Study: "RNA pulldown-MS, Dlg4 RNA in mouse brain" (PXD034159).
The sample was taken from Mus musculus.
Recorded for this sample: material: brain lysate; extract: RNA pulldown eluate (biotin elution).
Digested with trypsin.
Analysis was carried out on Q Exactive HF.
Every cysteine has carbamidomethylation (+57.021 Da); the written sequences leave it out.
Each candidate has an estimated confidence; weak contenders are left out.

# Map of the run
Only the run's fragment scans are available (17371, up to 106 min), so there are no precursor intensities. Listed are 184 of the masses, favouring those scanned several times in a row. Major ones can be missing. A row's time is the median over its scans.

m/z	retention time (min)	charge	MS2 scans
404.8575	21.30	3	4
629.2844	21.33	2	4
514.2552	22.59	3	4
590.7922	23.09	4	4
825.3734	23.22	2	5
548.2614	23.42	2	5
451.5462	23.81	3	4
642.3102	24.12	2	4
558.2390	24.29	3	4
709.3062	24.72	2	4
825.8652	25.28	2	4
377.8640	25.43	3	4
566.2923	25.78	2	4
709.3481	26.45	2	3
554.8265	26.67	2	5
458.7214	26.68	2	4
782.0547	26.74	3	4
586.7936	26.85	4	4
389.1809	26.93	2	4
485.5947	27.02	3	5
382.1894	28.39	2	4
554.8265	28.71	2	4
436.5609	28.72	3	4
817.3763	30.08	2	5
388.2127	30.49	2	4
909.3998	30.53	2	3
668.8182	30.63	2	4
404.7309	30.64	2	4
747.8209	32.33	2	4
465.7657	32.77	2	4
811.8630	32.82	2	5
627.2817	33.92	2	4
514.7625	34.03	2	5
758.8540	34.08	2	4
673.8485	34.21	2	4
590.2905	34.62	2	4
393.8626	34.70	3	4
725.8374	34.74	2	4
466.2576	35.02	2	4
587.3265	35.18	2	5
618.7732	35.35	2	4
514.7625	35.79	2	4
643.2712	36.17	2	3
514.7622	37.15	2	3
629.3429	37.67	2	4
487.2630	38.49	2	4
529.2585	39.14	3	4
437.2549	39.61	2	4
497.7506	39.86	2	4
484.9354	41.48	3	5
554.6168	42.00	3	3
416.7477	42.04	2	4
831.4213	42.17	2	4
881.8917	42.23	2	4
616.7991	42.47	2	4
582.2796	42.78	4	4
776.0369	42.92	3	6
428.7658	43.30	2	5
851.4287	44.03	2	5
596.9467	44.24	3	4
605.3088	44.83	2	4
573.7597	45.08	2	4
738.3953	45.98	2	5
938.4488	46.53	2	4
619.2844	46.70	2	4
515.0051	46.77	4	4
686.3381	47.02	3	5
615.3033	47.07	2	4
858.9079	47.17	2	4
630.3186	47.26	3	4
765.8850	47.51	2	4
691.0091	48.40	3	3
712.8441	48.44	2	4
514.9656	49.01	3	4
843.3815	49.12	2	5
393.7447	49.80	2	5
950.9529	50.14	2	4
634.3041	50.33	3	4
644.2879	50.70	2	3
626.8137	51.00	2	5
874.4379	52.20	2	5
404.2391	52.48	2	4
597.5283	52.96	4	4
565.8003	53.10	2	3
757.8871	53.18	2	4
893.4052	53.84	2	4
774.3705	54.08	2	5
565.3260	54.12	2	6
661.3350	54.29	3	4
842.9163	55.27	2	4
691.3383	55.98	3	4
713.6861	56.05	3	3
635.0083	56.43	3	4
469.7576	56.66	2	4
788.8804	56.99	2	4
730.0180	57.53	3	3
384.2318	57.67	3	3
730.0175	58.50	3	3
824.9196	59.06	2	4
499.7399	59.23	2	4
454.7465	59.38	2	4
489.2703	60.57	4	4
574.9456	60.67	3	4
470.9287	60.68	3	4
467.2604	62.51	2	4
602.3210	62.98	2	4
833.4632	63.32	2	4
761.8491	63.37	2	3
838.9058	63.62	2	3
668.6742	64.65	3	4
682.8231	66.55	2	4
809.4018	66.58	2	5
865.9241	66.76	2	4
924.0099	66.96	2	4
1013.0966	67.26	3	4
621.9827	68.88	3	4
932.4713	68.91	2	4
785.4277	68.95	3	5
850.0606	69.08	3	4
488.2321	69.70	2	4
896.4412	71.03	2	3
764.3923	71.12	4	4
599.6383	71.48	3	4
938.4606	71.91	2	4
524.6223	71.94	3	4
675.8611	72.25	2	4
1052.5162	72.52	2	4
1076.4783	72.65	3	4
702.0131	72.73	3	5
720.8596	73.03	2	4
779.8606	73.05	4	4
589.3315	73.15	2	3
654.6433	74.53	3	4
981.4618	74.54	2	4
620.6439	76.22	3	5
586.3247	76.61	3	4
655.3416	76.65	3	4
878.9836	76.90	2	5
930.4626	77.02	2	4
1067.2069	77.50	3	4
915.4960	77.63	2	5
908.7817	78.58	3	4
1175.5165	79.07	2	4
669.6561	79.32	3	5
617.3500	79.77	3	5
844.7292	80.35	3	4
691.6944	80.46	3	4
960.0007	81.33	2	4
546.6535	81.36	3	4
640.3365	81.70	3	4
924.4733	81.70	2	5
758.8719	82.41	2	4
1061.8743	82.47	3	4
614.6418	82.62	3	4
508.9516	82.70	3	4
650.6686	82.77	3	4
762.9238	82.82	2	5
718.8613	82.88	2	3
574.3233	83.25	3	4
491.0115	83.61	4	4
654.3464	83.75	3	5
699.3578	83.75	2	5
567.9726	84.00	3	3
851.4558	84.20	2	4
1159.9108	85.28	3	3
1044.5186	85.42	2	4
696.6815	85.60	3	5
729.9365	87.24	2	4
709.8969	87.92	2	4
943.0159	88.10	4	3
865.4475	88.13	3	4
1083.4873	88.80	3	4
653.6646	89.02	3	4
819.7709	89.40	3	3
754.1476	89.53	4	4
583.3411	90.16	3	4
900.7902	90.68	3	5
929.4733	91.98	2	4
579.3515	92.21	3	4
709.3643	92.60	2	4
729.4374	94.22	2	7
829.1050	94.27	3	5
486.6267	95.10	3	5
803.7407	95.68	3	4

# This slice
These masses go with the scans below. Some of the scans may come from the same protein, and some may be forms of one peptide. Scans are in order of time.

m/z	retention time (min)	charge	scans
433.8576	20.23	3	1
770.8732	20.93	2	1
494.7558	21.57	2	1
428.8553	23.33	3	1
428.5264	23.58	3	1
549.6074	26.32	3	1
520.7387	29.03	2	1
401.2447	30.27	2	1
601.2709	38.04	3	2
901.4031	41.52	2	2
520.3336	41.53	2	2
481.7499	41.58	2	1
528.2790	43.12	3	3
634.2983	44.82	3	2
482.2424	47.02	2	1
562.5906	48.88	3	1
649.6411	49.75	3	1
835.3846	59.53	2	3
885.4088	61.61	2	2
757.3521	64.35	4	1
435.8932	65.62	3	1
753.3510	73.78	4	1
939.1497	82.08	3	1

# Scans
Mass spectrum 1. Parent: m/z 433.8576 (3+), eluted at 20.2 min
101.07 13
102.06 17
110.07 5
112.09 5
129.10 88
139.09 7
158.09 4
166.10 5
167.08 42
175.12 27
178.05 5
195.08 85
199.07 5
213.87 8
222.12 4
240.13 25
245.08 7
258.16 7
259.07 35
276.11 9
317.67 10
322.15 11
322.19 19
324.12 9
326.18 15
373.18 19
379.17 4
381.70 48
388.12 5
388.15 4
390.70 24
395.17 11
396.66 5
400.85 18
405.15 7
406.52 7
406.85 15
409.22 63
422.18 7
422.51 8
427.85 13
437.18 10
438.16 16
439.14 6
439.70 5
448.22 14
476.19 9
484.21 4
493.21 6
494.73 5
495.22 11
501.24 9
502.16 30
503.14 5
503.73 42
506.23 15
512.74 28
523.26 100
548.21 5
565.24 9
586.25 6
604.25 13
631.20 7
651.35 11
Peptide call: QM(+15.99)EDEKNSFR [near certain, 99%]
Peaks accounted for:
m/z 523.26: y4
m/z 409.22: y3
m/z 381.70: y6-H2O^2+
m/z 503.73: y8-H2O^2+
m/z 259.07: b2-NH3
m/z 502.16: b4-H2O
m/z 512.74: y8^2+
m/z 175.12: y1
m/z 390.70: y6^2+
m/z 322.19: y2
m/z 102.06: Imm-E
m/z 326.18: y5^2+
m/z 506.23: y4-NH3
m/z 448.22: y7^2+
m/z 101.07: a1
m/z 427.85: precursor-H2O^3+
m/z 651.35: y5
m/z 317.67: y5-NH3^2+
m/z 631.20: b5-H2O
m/z 245.08: ED internal
m/z 586.25: y9^2+
m/z 388.12: b3-NH3
m/z 112.09: Imm-R-NH3
m/z 503.14: b4-NH3
m/z 439.70: y7-NH3^2+
m/z 158.09: y1-NH3

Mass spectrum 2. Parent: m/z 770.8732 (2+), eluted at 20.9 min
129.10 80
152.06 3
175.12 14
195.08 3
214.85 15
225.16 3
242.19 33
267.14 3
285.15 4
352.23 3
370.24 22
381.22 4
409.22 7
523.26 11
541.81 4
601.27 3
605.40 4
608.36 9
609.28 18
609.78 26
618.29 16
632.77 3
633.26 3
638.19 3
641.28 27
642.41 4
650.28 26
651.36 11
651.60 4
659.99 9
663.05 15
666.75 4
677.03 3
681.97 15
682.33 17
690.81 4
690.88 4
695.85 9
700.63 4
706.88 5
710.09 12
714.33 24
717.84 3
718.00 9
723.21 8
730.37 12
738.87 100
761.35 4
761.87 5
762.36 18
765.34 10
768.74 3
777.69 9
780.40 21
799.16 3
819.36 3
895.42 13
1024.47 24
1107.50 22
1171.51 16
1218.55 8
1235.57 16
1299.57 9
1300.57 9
Compared with scan 1, the neutral mass is about 241.18 Da heavier. The peaks in common include that scan's y1, y3, y4 and y5.
Peptide call: LKQM(+15.99)EDEKNSFR [near certain, 99%]
Peaks accounted for:
m/z 738.87: precursor-CH4SO^2+
m/z 242.19: b2
m/z 641.28: y10-H2O^2+
m/z 650.28: y10^2+
m/z 1024.47: y8
m/z 714.33: y11^2+
m/z 1107.50: y9-CH4SO
m/z 370.24: b3
m/z 780.40: y6
m/z 762.36: precursor-NH3^2+
m/z 682.33: y11-CH4SO^2+
m/z 1235.57: y10-CH4SO
m/z 618.29: y10-CH4SO^2+
m/z 1171.51: y9
m/z 175.12: y1
m/z 895.42: y7
m/z 523.26: y4
m/z 651.36: y5
m/z 1300.57: y10 isotope
m/z 1299.57: y10
m/z 409.22: y3
m/z 761.87: precursor-H2O^2+
m/z 761.35: b6
m/z 352.23: b3-H2O
m/z 225.16: b2-NH3

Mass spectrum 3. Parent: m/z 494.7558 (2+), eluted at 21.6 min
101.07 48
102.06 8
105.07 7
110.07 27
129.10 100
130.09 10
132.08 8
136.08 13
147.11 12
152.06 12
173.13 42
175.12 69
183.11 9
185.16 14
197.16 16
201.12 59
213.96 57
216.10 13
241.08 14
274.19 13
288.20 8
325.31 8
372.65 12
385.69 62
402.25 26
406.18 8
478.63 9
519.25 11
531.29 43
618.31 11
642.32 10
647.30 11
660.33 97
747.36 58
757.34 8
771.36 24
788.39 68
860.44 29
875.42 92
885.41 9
Peptide call: LSQEEQVR [near certain, 99%]
Peaks accounted for:
m/z 660.33: y5
m/z 875.42: y7
m/z 175.12: y1
m/z 788.39: y6
m/z 385.69: y6-H2O^2+
m/z 201.12: b2
m/z 101.07: Imm-Q
m/z 531.29: y4
m/z 173.13: a2
m/z 402.25: y3
m/z 771.36: y6-NH3
m/z 274.19: y2
m/z 216.10: SQ internal
m/z 642.32: y5-H2O
m/z 183.11: b2-H2O
m/z 102.06: Imm-E

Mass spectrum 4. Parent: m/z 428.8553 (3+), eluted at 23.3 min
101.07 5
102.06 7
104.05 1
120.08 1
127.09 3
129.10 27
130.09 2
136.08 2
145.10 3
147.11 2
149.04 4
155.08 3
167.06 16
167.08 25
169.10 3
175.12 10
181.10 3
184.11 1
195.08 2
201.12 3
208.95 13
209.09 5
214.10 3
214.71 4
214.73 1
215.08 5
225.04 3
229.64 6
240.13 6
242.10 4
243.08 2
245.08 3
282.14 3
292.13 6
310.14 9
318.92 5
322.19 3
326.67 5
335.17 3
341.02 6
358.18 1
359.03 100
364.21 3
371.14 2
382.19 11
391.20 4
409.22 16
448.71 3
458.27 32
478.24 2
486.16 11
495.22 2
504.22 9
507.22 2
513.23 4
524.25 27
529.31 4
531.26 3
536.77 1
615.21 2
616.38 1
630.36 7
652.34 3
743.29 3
Against scan 1, the neutral mass is about 15.01 Da lighter. Shared peaks include scan 1's y1, y2 and y3.
Peptide call: QMEDEKN(+0.98)SFR [near certain, 99%]
Peaks accounted for:
m/z 524.25: y4
m/z 409.22: y3
m/z 382.19: y6-H2O^2+
m/z 486.16: b4-H2O
m/z 175.12: y1
m/z 504.22: y8-H2O^2+
m/z 102.06: Imm-E
m/z 101.07: a1
m/z 326.67: y5^2+
m/z 513.23: y8^2+
m/z 242.10: b2-H2O
m/z 391.20: y6^2+
m/z 448.71: y7^2+
m/z 652.34: y5
m/z 322.19: y2
m/z 371.14: b3-H2O
m/z 243.08: b2-NH3
m/z 615.21: b5-H2O
m/z 507.22: y4-NH3
m/z 120.08: Imm-F
m/z 104.05: Imm-M

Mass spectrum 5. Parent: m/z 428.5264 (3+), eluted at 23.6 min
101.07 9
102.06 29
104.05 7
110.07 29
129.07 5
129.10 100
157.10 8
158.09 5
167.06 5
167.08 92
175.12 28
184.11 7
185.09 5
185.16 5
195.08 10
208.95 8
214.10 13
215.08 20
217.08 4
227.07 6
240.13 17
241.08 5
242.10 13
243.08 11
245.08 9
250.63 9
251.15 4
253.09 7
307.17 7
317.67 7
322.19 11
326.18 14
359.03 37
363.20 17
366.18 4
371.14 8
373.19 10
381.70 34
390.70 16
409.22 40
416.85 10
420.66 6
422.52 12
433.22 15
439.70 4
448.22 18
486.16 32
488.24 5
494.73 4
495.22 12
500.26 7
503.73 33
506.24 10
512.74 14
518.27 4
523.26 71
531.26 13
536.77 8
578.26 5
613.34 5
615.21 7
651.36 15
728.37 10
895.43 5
Against scan 4, this peptide measures about 0.99 Da lighter. Recurring here: that scan's y1, y2 and y3. Moved by the same mass, divided by the ion's charge: that scan's y4 to 523.26, y5 to 651.36, y5^2+ to 326.18, y6^2+ to 390.70, y7^2+ to 448.22.
Peptide call: QMEDEKNSFR [near certain, 99%]
Peaks accounted for:
m/z 523.26: y4
m/z 409.22: y3
m/z 381.70: y6-H2O^2+
m/z 503.73: y8-H2O^2+
m/z 486.16: b4-H2O
m/z 102.06: Imm-E
m/z 175.12: y1
m/z 448.22: y7^2+
m/z 390.70: y6^2+
m/z 651.36: y5
m/z 512.74: y8^2+
m/z 326.18: y5^2+
m/z 242.10: b2-H2O
m/z 422.52: precursor-H2O^3+
m/z 243.08: b2-NH3
m/z 322.19: y2
m/z 506.24: y4-NH3
m/z 245.08: ED internal
m/z 101.07: a1
m/z 371.14: b3-H2O
m/z 104.05: Imm-M
m/z 317.67: y5-NH3^2+
m/z 615.21: b5-H2O
m/z 227.07: ED-H2O internal
m/z 578.26: y9^2+
m/z 895.43: y7
m/z 158.09: y1-NH3
m/z 439.70: y7-NH3^2+
m/z 217.08: ED-CO internal
Probably co-isolated: SKEEQELHDIHSTR (4+), giving y3 363.20, y4 500.26, y5 613.34, y6 728.37

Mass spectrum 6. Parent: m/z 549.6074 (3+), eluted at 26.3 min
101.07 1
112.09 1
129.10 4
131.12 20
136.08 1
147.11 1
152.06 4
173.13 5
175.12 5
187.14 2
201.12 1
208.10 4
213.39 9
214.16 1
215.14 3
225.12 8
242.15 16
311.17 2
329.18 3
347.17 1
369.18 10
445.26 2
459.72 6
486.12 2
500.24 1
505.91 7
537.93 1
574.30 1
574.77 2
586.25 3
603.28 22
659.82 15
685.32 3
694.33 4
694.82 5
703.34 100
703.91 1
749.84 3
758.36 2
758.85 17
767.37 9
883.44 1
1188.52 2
Peptide call: LQSIGTENTEENRR [very likely, 90%] or LQSIGTENETENRR [long shot, 5%]
Peaks accounted for under the best match:
m/z 603.28: y10^2+
m/z 758.85: y13-NH3^2+
m/z 242.15: b2
m/z 659.82: y11^2+
m/z 767.37: y13^2+
m/z 225.12: b2-NH3
m/z 459.72: y7^2+
m/z 173.13: SI-CO internal
m/z 175.12: y1
m/z 694.82: y12-NH3^2+
m/z 694.33: y12-H2O^2+
m/z 329.18: b3
m/z 758.36: y13-H2O^2+
m/z 574.77: y9^2+
m/z 311.17: b3-H2O
m/z 1188.52: y10-NH3
m/z 445.26: y3
m/z 214.16: a2
m/z 112.09: Imm-R-NH3
m/z 101.07: Imm-Q
m/z 201.12: SI internal
m/z 574.30: y4

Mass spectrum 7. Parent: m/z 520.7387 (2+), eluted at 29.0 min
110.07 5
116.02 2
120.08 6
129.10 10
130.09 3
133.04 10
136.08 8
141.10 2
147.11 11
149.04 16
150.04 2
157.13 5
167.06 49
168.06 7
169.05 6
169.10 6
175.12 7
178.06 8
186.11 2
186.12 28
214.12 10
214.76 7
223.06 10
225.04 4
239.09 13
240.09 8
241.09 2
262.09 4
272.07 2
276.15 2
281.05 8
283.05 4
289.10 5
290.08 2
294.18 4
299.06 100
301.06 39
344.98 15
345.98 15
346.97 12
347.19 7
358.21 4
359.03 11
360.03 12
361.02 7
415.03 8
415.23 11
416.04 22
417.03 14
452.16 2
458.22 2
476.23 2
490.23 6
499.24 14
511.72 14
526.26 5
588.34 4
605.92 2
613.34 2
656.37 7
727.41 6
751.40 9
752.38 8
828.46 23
Peptide call: CQYLQ(+0.98)AEK [likely, 80%] or CQ(+0.98)YLQAEK [long shot, 10%]
Peaks accounted for under the best match:
m/z 147.11: y1
m/z 133.04: a1
m/z 129.10: y1-H2O
m/z 752.38: y6
m/z 136.08: Imm-Y
m/z 347.19: y3
m/z 289.10: b2
m/z 130.09: y1-NH3
m/z 276.15: y2
m/z 476.23: y4
m/z 272.07: b2-NH3
m/z 458.22: y4-H2O
m/z 452.16: b3

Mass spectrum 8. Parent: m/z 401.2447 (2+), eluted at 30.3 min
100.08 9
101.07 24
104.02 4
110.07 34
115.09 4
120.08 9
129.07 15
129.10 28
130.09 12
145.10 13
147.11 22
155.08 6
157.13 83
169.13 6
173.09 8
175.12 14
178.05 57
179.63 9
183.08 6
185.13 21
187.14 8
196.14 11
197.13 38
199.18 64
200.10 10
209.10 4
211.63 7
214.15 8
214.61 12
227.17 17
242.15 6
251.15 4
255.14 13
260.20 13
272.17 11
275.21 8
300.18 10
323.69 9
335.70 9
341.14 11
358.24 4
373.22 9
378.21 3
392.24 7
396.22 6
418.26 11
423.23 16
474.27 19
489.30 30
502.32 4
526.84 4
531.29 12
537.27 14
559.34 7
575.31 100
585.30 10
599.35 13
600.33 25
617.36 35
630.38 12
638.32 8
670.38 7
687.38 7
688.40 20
Peptide call: ALQASALK [very likely, 90%]
Peaks accounted for:
m/z 157.13: a2
m/z 617.36: y6
m/z 489.30: y5
m/z 129.10: y1-H2O
m/z 600.33: y6-NH3
m/z 101.07: Imm-Q
m/z 147.11: y1
m/z 185.13: b2
m/z 260.20: y2
m/z 599.35: y6-H2O
m/z 130.09: y1-NH3
m/z 418.26: y4
m/z 300.18: y6-H2O^2+
m/z 392.24: precursor-H2O^2+

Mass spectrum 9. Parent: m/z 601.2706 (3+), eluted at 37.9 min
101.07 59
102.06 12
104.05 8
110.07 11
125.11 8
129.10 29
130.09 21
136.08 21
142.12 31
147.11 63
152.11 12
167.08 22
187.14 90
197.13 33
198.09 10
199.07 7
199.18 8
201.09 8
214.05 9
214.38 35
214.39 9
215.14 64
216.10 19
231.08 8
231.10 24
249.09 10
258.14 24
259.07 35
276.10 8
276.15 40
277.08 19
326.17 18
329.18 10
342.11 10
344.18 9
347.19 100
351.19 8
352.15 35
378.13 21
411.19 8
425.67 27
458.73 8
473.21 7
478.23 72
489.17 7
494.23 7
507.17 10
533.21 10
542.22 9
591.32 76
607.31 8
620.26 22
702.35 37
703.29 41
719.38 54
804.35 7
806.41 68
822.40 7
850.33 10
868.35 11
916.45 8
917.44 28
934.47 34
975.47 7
Peptide call: LTEM(+15.99)ETM(+15.99)QSQLMAEK [near certain, 99%]
Peaks accounted for:
m/z 347.19: y3
m/z 187.14: a2
m/z 591.32: y5
m/z 478.23: y4
m/z 806.41: y7
m/z 215.14: b2
m/z 147.11: y1
m/z 101.07: Imm-Q
m/z 719.38: y6
m/z 703.29: b6-H2O
m/z 276.15: y2
m/z 702.35: y6-NH3
m/z 259.07: EM(+15.99)-H2O internal
m/z 934.47: y8
m/z 197.13: b2-H2O
m/z 129.10: y1-H2O
m/z 917.44: y8-NH3
m/z 258.14: y2-H2O
m/z 231.10: TE internal
m/z 620.26: b5
m/z 378.13: TEM(+15.99) internal
m/z 130.09: y1-NH3
m/z 216.10: QS internal
m/z 277.08: EM(+15.99) internal
m/z 326.17: b3-H2O
m/z 102.06: Imm-E
m/z 868.35: b7
m/z 507.17: TEM(+15.99)E internal
m/z 249.09: TM(+15.99) internal
m/z 329.18: y3-H2O
m/z 198.09: QS-H2O internal
m/z 850.33: b7-H2O
m/z 344.18: b3
m/z 201.09: AE internal
m/z 104.05: Imm-M
m/z 231.08: TM(+15.99)-H2O internal
m/z 458.73: y8-H2O^2+
m/z 916.45: y8-H2O
m/z 351.19: y6-H2O^2+
m/z 276.10: M(+15.99)Q internal
m/z 473.21: b4-H2O

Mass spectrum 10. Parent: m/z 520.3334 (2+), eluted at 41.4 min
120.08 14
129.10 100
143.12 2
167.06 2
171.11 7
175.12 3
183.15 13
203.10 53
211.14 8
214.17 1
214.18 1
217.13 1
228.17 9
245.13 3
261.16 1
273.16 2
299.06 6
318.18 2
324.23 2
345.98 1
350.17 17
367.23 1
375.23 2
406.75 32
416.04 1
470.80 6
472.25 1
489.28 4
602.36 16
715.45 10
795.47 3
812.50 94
Peptide call: VKPLLNSIR [near certain, 99%]
Peaks accounted for:
m/z 812.50: y7
m/z 406.75: y7^2+
m/z 602.36: y5
m/z 715.45: y6
m/z 228.17: b2
m/z 211.14: b2-NH3
m/z 470.80: y8^2+
m/z 489.28: y4
m/z 795.47: y7-NH3
m/z 175.12: y1
m/z 375.23: y3
m/z 324.23: PLL internal
m/z 472.25: y4-NH3

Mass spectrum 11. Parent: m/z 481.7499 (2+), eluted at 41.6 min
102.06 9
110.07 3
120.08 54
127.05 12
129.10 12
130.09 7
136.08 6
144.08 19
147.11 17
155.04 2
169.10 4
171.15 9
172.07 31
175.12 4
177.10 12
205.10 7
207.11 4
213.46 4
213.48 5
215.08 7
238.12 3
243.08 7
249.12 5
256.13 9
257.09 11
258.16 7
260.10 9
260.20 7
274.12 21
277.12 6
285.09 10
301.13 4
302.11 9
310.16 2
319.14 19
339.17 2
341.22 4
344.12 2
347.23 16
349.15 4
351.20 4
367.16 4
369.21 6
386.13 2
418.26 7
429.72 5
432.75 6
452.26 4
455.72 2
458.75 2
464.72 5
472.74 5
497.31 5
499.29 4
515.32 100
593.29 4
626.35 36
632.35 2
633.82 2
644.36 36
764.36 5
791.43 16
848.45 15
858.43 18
Peptide call: NGFEPASLK [near certain, 99%]
Peaks accounted for:
m/z 515.32: y5
m/z 120.08: Imm-F
m/z 626.35: y6-H2O
m/z 644.36: y6
m/z 172.07: b2
m/z 319.14: b3
m/z 144.08: a2
m/z 147.11: y1
m/z 791.43: y7
m/z 347.23: y3
m/z 848.45: y8
m/z 129.10: y1-H2O
m/z 177.10: GF-CO internal
m/z 102.06: Imm-E
m/z 256.13: PAS internal
m/z 302.11: b3-NH3
m/z 258.16: y5^2+
m/z 260.20: y2
m/z 205.10: GF internal
m/z 130.09: y1-NH3
m/z 418.26: y4
m/z 277.12: FE internal
m/z 369.21: PASL internal
m/z 497.31: y5-H2O
m/z 472.74: precursor-H2O^2+
m/z 249.12: FE-CO internal
m/z 301.13: b3-H2O
m/z 169.10: PA internal
m/z 238.12: PAS-H2O internal
m/z 155.04: b2-NH3

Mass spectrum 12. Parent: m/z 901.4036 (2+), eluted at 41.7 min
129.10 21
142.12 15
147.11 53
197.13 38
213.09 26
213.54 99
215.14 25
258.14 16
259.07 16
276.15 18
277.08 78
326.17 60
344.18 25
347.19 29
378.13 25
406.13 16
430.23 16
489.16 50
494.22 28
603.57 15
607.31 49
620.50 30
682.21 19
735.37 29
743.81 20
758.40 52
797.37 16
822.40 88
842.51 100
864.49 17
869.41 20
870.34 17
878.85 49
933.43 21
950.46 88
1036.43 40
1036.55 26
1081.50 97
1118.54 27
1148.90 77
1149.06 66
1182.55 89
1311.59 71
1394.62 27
The same neutral mass as scan 9, at another charge, but 4 min later. A modification may sit on another residue here, which would move the fragments between the two sites. Recurring here: scan 9's b2, b3, y1, y2 and y3.
Peptide call: LTEM(+15.99)ETMQSQLM(+15.99)AEK [near certain, 99%]
Peaks accounted for:
m/z 1081.50: y9
m/z 1182.55: y10
m/z 950.46: y8
m/z 822.40: y7
m/z 277.08: EM(+15.99) internal
m/z 1311.59: y11
m/z 326.17: b3-H2O
m/z 147.11: y1
m/z 758.40: y7-CH4SO
m/z 607.31: y5
m/z 197.13: b2-H2O
m/z 347.19: y3
m/z 735.37: y6
m/z 494.22: y4
m/z 1394.62: y12-CH4SO
m/z 1118.54: y10-CH4SO
m/z 378.13: TEM(+15.99) internal
m/z 215.14: b2
m/z 344.18: b3
m/z 933.43: y8-NH3
m/z 129.10: y1-H2O
m/z 276.15: y2
m/z 430.23: y4-CH4SO
m/z 259.07: EM(+15.99)-H2O internal
m/z 406.13: EM(+15.99)E internal
m/z 258.14: y2-H2O

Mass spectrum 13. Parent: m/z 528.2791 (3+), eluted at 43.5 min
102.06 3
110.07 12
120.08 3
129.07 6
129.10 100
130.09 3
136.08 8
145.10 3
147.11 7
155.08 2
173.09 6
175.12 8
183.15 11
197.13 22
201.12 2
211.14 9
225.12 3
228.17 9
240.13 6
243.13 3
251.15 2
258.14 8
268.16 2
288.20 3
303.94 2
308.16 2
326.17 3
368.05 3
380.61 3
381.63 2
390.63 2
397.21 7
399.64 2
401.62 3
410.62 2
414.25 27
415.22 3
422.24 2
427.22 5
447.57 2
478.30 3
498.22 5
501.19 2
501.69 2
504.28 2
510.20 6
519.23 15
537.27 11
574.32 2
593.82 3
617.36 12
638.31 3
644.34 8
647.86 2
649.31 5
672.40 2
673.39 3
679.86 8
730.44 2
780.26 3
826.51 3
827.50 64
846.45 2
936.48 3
Peptide call: (-17.03)-QIATLHAQVTDM(+15.99)KK [near certain, 99%]
Peaks accounted for:
m/z 129.10: y1-H2O
m/z 197.13: a2
m/z 110.07: Imm-H
m/z 537.27: y4
m/z 644.34: y11^2+
m/z 679.86: y12^2+
m/z 397.21: b4
m/z 147.11: y1
m/z 936.48: y8
m/z 130.09: y1-NH3
m/z 593.82: y10^2+
m/z 638.31: y5
m/z 225.12: b2
m/z 673.39: y6-CH4SO
m/z 647.86: y12-CH4SO^2+
m/z 268.16: a3
m/z 422.24: y3
m/z 846.45: b8
m/z 574.32: y5-CH4SO

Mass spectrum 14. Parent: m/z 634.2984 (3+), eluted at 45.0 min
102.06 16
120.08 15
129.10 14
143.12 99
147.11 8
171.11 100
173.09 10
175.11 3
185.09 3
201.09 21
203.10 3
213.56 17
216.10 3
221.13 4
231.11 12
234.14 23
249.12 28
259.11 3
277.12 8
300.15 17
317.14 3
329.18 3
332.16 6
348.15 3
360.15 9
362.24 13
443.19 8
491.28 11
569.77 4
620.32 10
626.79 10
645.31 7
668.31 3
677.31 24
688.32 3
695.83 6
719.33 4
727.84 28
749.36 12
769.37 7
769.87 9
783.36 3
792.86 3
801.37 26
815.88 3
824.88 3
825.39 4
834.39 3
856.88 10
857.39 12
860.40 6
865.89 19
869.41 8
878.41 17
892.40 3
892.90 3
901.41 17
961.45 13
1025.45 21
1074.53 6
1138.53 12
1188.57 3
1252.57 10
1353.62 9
Peptide call: VAEFTTNLM(+15.99)EEEEKSK [near certain, 99%]
Peaks accounted for:
m/z 171.11: b2
m/z 143.12: a2
m/z 249.12: FT internal
m/z 727.84: y12^2+
m/z 801.37: y13^2+
m/z 677.31: y11^2+
m/z 234.14: y2
m/z 201.09: AE internal
m/z 1025.45: y8
m/z 865.89: y14^2+
m/z 901.41: y15^2+
m/z 300.15: b3
m/z 878.41: y7
m/z 102.06: Imm-E
m/z 120.08: Imm-F
m/z 129.10: y1-H2O
m/z 961.45: y8-CH4SO
m/z 362.24: y3
m/z 231.11: FT-H2O internal
m/z 857.39: y14-H2O^2+ isotope
m/z 1138.53: y9
m/z 749.36: y6
m/z 491.28: y4
m/z 1252.57: y10
m/z 173.09: AE-CO internal
m/z 626.79: y10^2+
m/z 620.32: y5
m/z 856.88: y14-H2O^2+
m/z 1353.62: y11
m/z 769.87: y13-CH4SO^2+ isotope
m/z 869.41: y15-CH4SO^2+
m/z 277.12: EF internal
m/z 147.11: y1
m/z 769.37: y13-CH4SO^2+
m/z 645.31: y11-CH4SO^2+
m/z 860.40: y7-H2O
m/z 695.83: y12-CH4SO^2+
m/z 1074.53: y9-CH4SO
m/z 221.13: FT-CO internal
m/z 719.33: y12-NH3^2+
m/z 569.77: y9^2+
m/z 348.15: AEF internal
m/z 259.11: EF-H2O internal
m/z 892.90: y15-NH3^2+
m/z 203.10: TT internal
m/z 1188.57: y10-CH4SO
m/z 216.10: TN internal
m/z 792.86: y13-NH3^2+
m/z 175.11: TT-CO internal
m/z 892.40: y15-H2O^2+
m/z 185.09: TT-H2O internal
m/z 317.14: TTN internal
m/z 668.31: y11-H2O^2+
m/z 329.18: TNL internal

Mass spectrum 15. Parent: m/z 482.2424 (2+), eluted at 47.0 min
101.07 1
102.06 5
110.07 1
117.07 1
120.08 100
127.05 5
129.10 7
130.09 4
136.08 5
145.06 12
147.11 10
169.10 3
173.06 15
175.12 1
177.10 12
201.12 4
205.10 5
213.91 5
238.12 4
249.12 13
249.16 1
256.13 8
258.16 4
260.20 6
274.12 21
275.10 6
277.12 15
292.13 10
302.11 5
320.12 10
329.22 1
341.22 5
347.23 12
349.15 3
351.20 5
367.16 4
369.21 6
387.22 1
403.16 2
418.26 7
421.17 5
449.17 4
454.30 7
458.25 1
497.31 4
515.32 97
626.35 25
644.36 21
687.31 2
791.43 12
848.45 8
Relative to scan 11, this peptide measures about 0.98 Da heavier. The peaks in common include scan 11's y2, y3, y4, y5, y5^2+, y6, y7 and y8. Moved by the same mass: that scan's b2 to 173.06, b3 to 320.12.
Peptide call: N(+0.98)GFEPASLK [near certain, 99%]
Peaks accounted for:
m/z 120.08: Imm-F
m/z 515.32: y5
m/z 626.35: y6-H2O
m/z 644.36: y6
m/z 173.06: b2
m/z 277.12: FE internal
m/z 249.12: FE-CO internal
m/z 347.23: y3
m/z 791.43: y7
m/z 177.10: GF-CO internal
m/z 145.06: a2
m/z 147.11: y1
m/z 320.12: b3
m/z 292.13: a3
m/z 848.45: y8
m/z 256.13: PAS internal
m/z 129.10: y1-H2O
m/z 418.26: y4
m/z 260.20: y2
m/z 369.21: PASL internal
m/z 102.06: Imm-E
m/z 302.11: b3-H2O
m/z 205.10: GF internal
m/z 421.17: a4
m/z 258.16: y5^2+
m/z 497.31: y5-H2O
m/z 130.09: y1-NH3
m/z 238.12: PAS-H2O internal
m/z 449.17: b4
m/z 201.12: y4-NH3^2+
m/z 169.10: PA internal
m/z 249.16: y5-H2O^2+
m/z 329.22: y3-H2O

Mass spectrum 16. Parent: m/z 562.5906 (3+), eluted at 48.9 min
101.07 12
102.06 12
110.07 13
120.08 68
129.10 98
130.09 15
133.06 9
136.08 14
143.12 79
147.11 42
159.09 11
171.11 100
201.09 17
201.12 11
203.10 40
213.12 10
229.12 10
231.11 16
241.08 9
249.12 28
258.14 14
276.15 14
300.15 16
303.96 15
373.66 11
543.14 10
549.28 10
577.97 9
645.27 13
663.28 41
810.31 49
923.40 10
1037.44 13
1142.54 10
Against scan 14, this peptide measures about 215.12 Da lighter. Recurring here: that scan's b2, b3 and y1. Moved by the same mass: that scan's y4 to 276.15 (y2 here), y7 to 663.28 (y5 here), y8 to 810.31 (y6 here), y9 to 923.40 (y7 here), y10 to 1037.44 (y8 here).
Peptide call: VAEFTTNLM(+15.99)EEEEK [near certain, 99%]
Peaks accounted for:
m/z 171.11: b2
m/z 129.10: y1-H2O
m/z 143.12: a2
m/z 120.08: Imm-F
m/z 810.31: y6
m/z 147.11: y1
m/z 663.28: y5
m/z 203.10: y3^2+
m/z 249.12: FT internal
m/z 201.09: AE internal
m/z 231.11: FT-H2O internal
m/z 300.15: b3
m/z 130.09: y1-NH3
m/z 276.15: y2
m/z 258.14: y2-H2O
m/z 645.27: y5-H2O
m/z 1037.44: y8
m/z 102.06: Imm-E
m/z 923.40: y7

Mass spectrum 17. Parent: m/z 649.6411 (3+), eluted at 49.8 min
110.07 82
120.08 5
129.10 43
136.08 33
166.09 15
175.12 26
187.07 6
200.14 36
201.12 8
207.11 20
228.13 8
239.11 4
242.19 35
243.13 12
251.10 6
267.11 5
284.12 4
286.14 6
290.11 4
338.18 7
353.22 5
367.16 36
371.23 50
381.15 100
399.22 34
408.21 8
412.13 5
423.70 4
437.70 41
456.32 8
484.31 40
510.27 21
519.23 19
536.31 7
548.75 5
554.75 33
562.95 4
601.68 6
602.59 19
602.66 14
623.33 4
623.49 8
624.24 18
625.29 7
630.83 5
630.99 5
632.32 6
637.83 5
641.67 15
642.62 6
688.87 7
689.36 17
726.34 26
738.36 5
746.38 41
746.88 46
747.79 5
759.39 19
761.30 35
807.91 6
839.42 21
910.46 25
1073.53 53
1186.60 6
Peptide call: HEM(+31.99)PPHIYAITDTAYR [very likely, 90%]
Peaks accounted for:
m/z 381.15: b6^2+
m/z 110.07: Imm-H
m/z 1073.53: y9
m/z 437.70: b7^2+
m/z 761.30: b6
m/z 136.08: Imm-Y
m/z 554.75: b9^2+
m/z 726.34: y6
m/z 175.12: y1
m/z 910.46: y8
m/z 839.42: y7
m/z 510.27: y4
m/z 759.39: y13^2+
m/z 519.23: b8^2+
m/z 624.24: b5
m/z 625.29: y5
m/z 338.18: y2
m/z 1186.60: y10
m/z 267.11: b2
m/z 412.13: b3-H2O
m/z 239.11: a2

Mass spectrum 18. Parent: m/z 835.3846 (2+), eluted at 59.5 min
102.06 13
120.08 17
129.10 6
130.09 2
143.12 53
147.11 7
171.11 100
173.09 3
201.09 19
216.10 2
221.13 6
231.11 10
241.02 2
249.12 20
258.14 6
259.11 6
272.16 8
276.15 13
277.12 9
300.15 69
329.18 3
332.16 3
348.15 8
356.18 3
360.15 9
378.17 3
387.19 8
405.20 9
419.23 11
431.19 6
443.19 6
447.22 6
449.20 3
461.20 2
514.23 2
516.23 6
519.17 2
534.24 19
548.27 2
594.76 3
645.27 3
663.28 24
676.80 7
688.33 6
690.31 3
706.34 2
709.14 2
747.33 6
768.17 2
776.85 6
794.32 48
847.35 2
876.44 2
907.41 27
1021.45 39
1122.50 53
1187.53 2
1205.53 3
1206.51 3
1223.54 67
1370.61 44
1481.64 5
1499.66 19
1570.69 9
Compared with scan 16, the neutral mass is about 16.00 Da lighter. The peaks in common include that scan's b2, b3, y1, y2 and y5. Shifted by that mass: scan 16's y6 to 794.32, y7 to 907.41, y8 to 1021.45.
Peptide call: VAEFTTNLMEEEEK [near certain, 99%]
Peaks accounted for:
m/z 171.11: b2
m/z 300.15: b3
m/z 1223.54: y10
m/z 143.12: a2
m/z 1122.50: y9
m/z 794.32: y6
m/z 1370.61: y11
m/z 1021.45: y8
m/z 907.41: y7
m/z 663.28: y5
m/z 249.12: FT internal
m/z 1499.66: y12
m/z 534.24: y4
m/z 201.09: AE internal
m/z 120.08: Imm-F
m/z 276.15: y2
m/z 102.06: Imm-E
m/z 419.23: a4
m/z 231.11: FT-H2O internal
m/z 1570.69: y13
m/z 405.20: y3
m/z 360.15: EFT-H2O internal
m/z 277.12: EF internal
m/z 272.16: a3
m/z 387.19: y3-H2O
m/z 348.15: AEF internal
m/z 676.80: y11-H2O^2+
m/z 147.11: y1
m/z 129.10: y1-H2O
m/z 221.13: FT-CO internal
m/z 258.14: y2-H2O
m/z 447.22: b4
m/z 516.23: y4-H2O
m/z 259.11: EF-H2O internal
m/z 776.85: y13-H2O^2+
m/z 1481.64: y12-H2O
m/z 1206.51: y10-NH3
m/z 645.27: y5-H2O
m/z 449.20: AEFT internal
m/z 1205.53: y10-H2O
m/z 173.09: AE-CO internal
m/z 378.17: EFT internal
m/z 329.18: TNL internal
m/z 130.09: y1-NH3
m/z 216.10: TN internal
m/z 519.17: MEEE internal
m/z 548.27: b5
m/z 876.44: b8

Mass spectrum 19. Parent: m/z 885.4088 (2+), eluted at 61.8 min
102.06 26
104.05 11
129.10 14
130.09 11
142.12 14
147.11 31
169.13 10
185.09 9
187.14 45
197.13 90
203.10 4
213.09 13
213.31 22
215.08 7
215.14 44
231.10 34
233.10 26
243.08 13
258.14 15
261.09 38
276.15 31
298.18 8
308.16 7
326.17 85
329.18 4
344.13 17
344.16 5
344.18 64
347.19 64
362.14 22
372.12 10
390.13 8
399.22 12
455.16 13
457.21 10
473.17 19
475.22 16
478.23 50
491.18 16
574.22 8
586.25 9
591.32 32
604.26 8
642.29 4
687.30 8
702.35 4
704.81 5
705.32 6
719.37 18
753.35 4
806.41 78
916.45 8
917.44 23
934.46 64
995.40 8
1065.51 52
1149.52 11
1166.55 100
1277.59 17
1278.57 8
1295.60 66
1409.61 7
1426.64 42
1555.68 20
Compared with scan 9, this peptide measures about 31.99 Da lighter. Recurring here: scan 9's y1, y2, y3, y4, y5, y6, y7 and y8.
Peptide call: LTEMETMQSQLMAEK [near certain, 99%]
Peaks accounted for:
m/z 1166.55: y10
m/z 197.13: b2-H2O
m/z 326.17: b3-H2O
m/z 806.41: y7
m/z 1295.60: y11
m/z 934.46: y8
m/z 347.19: y3
m/z 344.18: b3
m/z 1065.51: y9
m/z 478.23: y4
m/z 187.14: a2
m/z 215.14: b2
m/z 1426.64: y12
m/z 261.09: EM internal
m/z 231.10: TE internal
m/z 591.32: y5
m/z 147.11: y1
m/z 276.15: y2
m/z 233.10: TM internal
m/z 102.06: Imm-E
m/z 917.44: y8-NH3
m/z 362.14: TEM internal
m/z 1555.68: y13
m/z 719.37: y6
m/z 344.13: TEM-H2O internal
m/z 1277.59: y11-H2O
m/z 475.22: b4
m/z 491.18: TEME internal
m/z 258.14: y2-H2O
m/z 129.10: y1-H2O
m/z 243.08: EM-H2O internal
m/z 213.09: TE-H2O internal
m/z 104.05: Imm-M
m/z 130.09: y1-NH3
m/z 1149.52: y10-NH3
m/z 457.21: b4-H2O
m/z 372.12: EME-H2O internal
m/z 586.25: b5-H2O
m/z 1278.57: y11-NH3
m/z 687.30: b6-H2O
m/z 390.13: EME internal
m/z 916.45: y8-H2O
m/z 604.26: b5
m/z 1409.61: y12-NH3
m/z 215.08: TM-H2O internal
m/z 705.32: b6
m/z 344.16: QSQ internal
m/z 704.81: y12-H2O^2+
m/z 329.18: y3-H2O
m/z 702.35: y6-NH3
m/z 203.10: TE-CO internal

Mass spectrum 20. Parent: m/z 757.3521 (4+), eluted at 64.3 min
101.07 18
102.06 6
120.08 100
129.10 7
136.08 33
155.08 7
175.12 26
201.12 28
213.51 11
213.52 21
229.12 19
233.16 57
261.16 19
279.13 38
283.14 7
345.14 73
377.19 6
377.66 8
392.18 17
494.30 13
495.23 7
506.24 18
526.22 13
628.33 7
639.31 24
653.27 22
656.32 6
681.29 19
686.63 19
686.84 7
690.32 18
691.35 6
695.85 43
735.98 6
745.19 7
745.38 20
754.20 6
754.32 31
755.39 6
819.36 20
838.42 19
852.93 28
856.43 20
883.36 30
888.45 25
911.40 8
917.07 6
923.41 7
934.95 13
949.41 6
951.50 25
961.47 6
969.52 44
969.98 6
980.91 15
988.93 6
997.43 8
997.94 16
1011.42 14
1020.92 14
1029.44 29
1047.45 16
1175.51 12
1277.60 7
Peptide call: FLSNGHVTIPGQQDKDMFQETM(+15.99)EAMR [near certain, 99%]
Peaks accounted for:
m/z 120.08: Imm-F
m/z 233.16: a2
m/z 969.52: b9
m/z 754.32: y6
m/z 883.36: y7
m/z 1029.44: y17^2+
m/z 201.12: LS internal
m/z 175.12: y1
m/z 951.50: b9-H2O
m/z 653.27: y5
m/z 819.36: y7-CH4SO
m/z 856.43: b8
m/z 838.42: b8-H2O
m/z 261.16: b2
m/z 686.63: y17^3+
m/z 506.24: y4
m/z 690.32: y6-CH4SO
m/z 101.07: Imm-Q
m/z 997.94: y17-CH4SO^2+ isotope
m/z 980.91: y16^2+
m/z 1011.42: y8
m/z 1020.92: y17-NH3^2+
m/z 934.95: b17^2+
m/z 526.22: PGQQD internal
m/z 377.66: y6^2+
m/z 997.43: y17-CH4SO^2+
m/z 155.08: PG internal
m/z 283.14: PGQ internal
m/z 102.06: Imm-E
m/z 755.39: b7
m/z 656.32: b6
m/z 377.19: y3

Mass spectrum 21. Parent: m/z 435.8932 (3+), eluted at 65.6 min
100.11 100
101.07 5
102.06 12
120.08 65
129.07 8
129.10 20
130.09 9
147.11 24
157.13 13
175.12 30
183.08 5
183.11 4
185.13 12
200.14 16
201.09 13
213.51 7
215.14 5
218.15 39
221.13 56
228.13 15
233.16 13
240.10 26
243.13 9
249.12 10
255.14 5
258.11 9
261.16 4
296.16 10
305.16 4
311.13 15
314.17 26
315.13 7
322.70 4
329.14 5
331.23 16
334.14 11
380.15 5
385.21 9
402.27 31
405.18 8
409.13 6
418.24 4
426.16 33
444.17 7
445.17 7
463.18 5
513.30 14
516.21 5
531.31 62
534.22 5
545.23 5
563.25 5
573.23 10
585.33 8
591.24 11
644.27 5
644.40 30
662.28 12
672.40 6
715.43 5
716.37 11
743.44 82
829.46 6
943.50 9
Peptide call: EQADFAIEALAK [toss-up, 50%] or EQADFALEALAK [toss-up, 50%]
Peaks accounted for under the best match:
m/z 120.08: Imm-F
m/z 531.31: y5
m/z 218.15: y2
m/z 426.16: b4-H2O
m/z 402.27: y4
m/z 644.40: y6
m/z 314.17: AIE internal
m/z 240.10: b2-H2O
m/z 147.11: y1
m/z 129.10: y1-H2O
m/z 200.14: y2-H2O
m/z 331.23: y3
m/z 311.13: b3-H2O
m/z 513.30: y5-H2O
m/z 157.13: AI-CO internal
m/z 201.09: EA internal
m/z 102.06: a1
m/z 662.28: b6
m/z 185.13: AI internal
m/z 591.24: b5
m/z 334.14: ADF internal
m/z 296.16: AIE-H2O internal
m/z 573.23: b5-H2O
m/z 385.21: AIEA internal
m/z 243.13: IE internal
m/z 130.09: y1-NH3
m/z 258.11: b2
m/z 405.18: ADFA internal
m/z 315.13: QAD internal
m/z 444.17: b4
m/z 215.14: IE-CO internal
m/z 101.07: Imm-Q
m/z 329.14: b3
m/z 715.43: y7
m/z 644.27: b6-H2O
m/z 183.08: EA-H2O internal
m/z 563.25: a5
m/z 322.70: y6^2+
Probably co-isolated: TFINLMTHISK (3+), giving b2 249.12, y5 585.33, y6 716.37, y7 829.46, y8 943.50

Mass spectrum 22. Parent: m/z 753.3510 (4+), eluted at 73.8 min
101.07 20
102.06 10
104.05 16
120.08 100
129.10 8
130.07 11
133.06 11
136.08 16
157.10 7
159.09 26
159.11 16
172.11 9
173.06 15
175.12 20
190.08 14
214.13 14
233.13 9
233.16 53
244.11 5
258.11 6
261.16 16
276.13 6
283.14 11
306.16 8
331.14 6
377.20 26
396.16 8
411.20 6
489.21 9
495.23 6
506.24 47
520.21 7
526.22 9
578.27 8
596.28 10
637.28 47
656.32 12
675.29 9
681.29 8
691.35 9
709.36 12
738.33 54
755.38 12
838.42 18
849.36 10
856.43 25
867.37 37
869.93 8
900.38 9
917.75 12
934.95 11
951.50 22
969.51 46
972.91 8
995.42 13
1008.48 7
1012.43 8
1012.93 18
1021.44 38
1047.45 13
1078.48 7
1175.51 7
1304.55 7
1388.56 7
Relative to scan 20, this peptide measures about 16.00 Da lighter. Recurring here: scan 20's b6, b7, b8, b9, b17^2+, y1, y3 and y4. Shifted by that mass, divided by the ion's charge: that scan's y5 to 637.28, y6 to 738.33, y7 to 867.37, y8 to 995.42, y16^2+ to 972.91.
Peptide call: FLSNGHVTIPGQQDKDMFQETMEAMR [near certain, 99%]
Peaks accounted for:
m/z 120.08: Imm-F
m/z 738.33: y6
m/z 233.16: a2
m/z 637.28: y5
m/z 506.24: y4
m/z 969.51: b9
m/z 1021.44: y17^2+
m/z 867.37: y7
m/z 377.20: y3
m/z 856.43: b8
m/z 951.50: b9-H2O
m/z 175.12: y1
m/z 101.07: Imm-Q
m/z 1012.93: y17-NH3^2+
m/z 838.42: b8-H2O
m/z 261.16: b2
m/z 104.05: Imm-M
m/z 995.42: y8
m/z 755.38: b7
m/z 656.32: b6
m/z 934.95: b17^2+
m/z 283.14: PGQ internal
m/z 102.06: Imm-E
m/z 849.36: y7-H2O
m/z 489.21: y4-NH3
m/z 526.22: PGQQD internal
m/z 306.16: y2
m/z 972.91: y16^2+
m/z 1012.43: y17-H2O^2+
m/z 396.16: SNGH internal
m/z 681.29: y17^3+
m/z 1388.56: y11
m/z 1008.48: b18^2+
m/z 276.13: FQ internal
m/z 258.11: QE internal
m/z 411.20: PGQQ internal

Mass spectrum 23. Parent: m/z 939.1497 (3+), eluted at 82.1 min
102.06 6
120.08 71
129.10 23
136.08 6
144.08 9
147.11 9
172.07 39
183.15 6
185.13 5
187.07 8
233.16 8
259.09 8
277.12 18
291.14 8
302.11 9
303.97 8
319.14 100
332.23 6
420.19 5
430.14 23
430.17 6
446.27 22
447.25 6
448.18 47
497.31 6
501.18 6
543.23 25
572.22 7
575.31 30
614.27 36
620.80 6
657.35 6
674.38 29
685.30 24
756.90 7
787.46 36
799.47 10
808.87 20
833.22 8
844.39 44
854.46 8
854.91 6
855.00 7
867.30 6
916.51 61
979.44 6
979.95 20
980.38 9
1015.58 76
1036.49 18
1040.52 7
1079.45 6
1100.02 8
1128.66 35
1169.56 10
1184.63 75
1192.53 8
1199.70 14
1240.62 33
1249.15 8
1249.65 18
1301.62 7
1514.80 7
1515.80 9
Relative to scan 11, this peptide measures about 1852.94 Da heavier. Shared peaks include that scan's b2, b3 and y1. Shifted by that mass, divided by the ion's charge: that scan's y5^2+ to 1184.63 (y22^2+ here).
Peptide call: NGFEPASLKEEVGEEAIVELVENGKK [near certain, 99%]
Peaks accounted for:
m/z 319.14: b3
m/z 1015.58: y9
m/z 1184.63: y22^2+
m/z 120.08: Imm-F
m/z 916.51: y8
m/z 448.18: b4
m/z 844.39: b16^2+
m/z 172.07: b2
m/z 787.46: y7
m/z 1128.66: y10
m/z 575.31: y5
m/z 674.38: y6
m/z 129.10: y1-H2O
m/z 446.27: y4
m/z 808.87: b15^2+
m/z 1249.65: y23^2+ isotope
m/z 277.12: FE internal
m/z 1199.70: y11
m/z 147.11: y1
m/z 1515.80: y14 isotope
m/z 302.11: b3-NH3
m/z 144.08: a2
m/z 187.07: GE internal
m/z 259.09: EE internal
m/z 1249.15: y23^2+
m/z 291.14: a3
m/z 1301.62: b12
m/z 1514.80: y14
m/z 657.35: y6-NH3
m/z 332.23: y3
m/z 497.31: PASLK internal
m/z 102.06: Imm-E
m/z 430.17: b4-H2O
m/z 420.19: a4
m/z 185.13: AI internal

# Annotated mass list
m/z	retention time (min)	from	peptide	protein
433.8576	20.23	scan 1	QM(+15.99)EDEKNSFR	Myh9
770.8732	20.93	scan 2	LKQM(+15.99)EDEKNSFR	Myh9
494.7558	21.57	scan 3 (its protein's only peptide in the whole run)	LSQEEQVR	Psd (rests on one peptide)
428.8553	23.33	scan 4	QMEDEKN(+0.98)SFR	Myh9
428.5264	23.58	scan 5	QMEDEKNSFR	Myh9
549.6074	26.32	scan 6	LQSIGTENTEENRR	Aldoa
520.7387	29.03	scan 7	CQYLQ(+0.98)AEK (site uncertain)	Myh9
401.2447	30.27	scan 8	ALQASALK	Aldoa
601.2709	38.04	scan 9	LTEM(+15.99)ETM(+15.99)QSQLMAEK	Myh9
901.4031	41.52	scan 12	LTEM(+15.99)ETMQSQLM(+15.99)AEK	Myh9
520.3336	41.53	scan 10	VKPLLNSIR	Myh9
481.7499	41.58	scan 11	NGFEPASLK	Myh9
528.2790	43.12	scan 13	(-17.03)-QIATLHAQVTDM(+15.99)KK	Myh9
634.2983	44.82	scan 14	VAEFTTNLM(+15.99)EEEEKSK	Myh9
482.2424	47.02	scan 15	N(+0.98)GFEPASLK	Myh9
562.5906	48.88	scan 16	VAEFTTNLM(+15.99)EEEEK	Myh9
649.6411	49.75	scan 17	HEM(+31.99)PPHIYAITDTAYR	Myh9
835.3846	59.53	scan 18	VAEFTTNLMEEEEK	Myh9
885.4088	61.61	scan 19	LTEMETMQSQLMAEK	Myh9
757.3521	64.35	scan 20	FLSNGHVTIPGQQDKDMFQETM(+15.99)EAMR	Myh9
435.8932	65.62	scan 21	EQADFAIEALAK (I or L uncertain)	Myh9 (or a close relative)
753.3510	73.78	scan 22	FLSNGHVTIPGQQDKDMFQETMEAMR	Myh9
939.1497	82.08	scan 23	NGFEPASLKEEVGEEAIVELVENGKK	Myh9

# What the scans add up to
- Scans 1, 2, 4, 5, 7, 9, 10, 11, 12, 13, 14, 15, 16, 17, 18, 19, 20, 21, 22 and 23: 13 peptides of Myosin-9 (Myh9, Q8VDD5). These scans cover residues 39-64, 144-159, 302-327, 408-419, 834-842, 868-882, 931-938, 1001-1016, 1331-1342 and 1358-1371 of its 1960 residues. 1 of the peptides could also come from a close relative.
- Scans 6 and 8: 2 peptides of Fructose-bisphosphate aldolase A (Aldoa, P05064). These scans cover residues 44-57 and 305-312 of its 364 residues.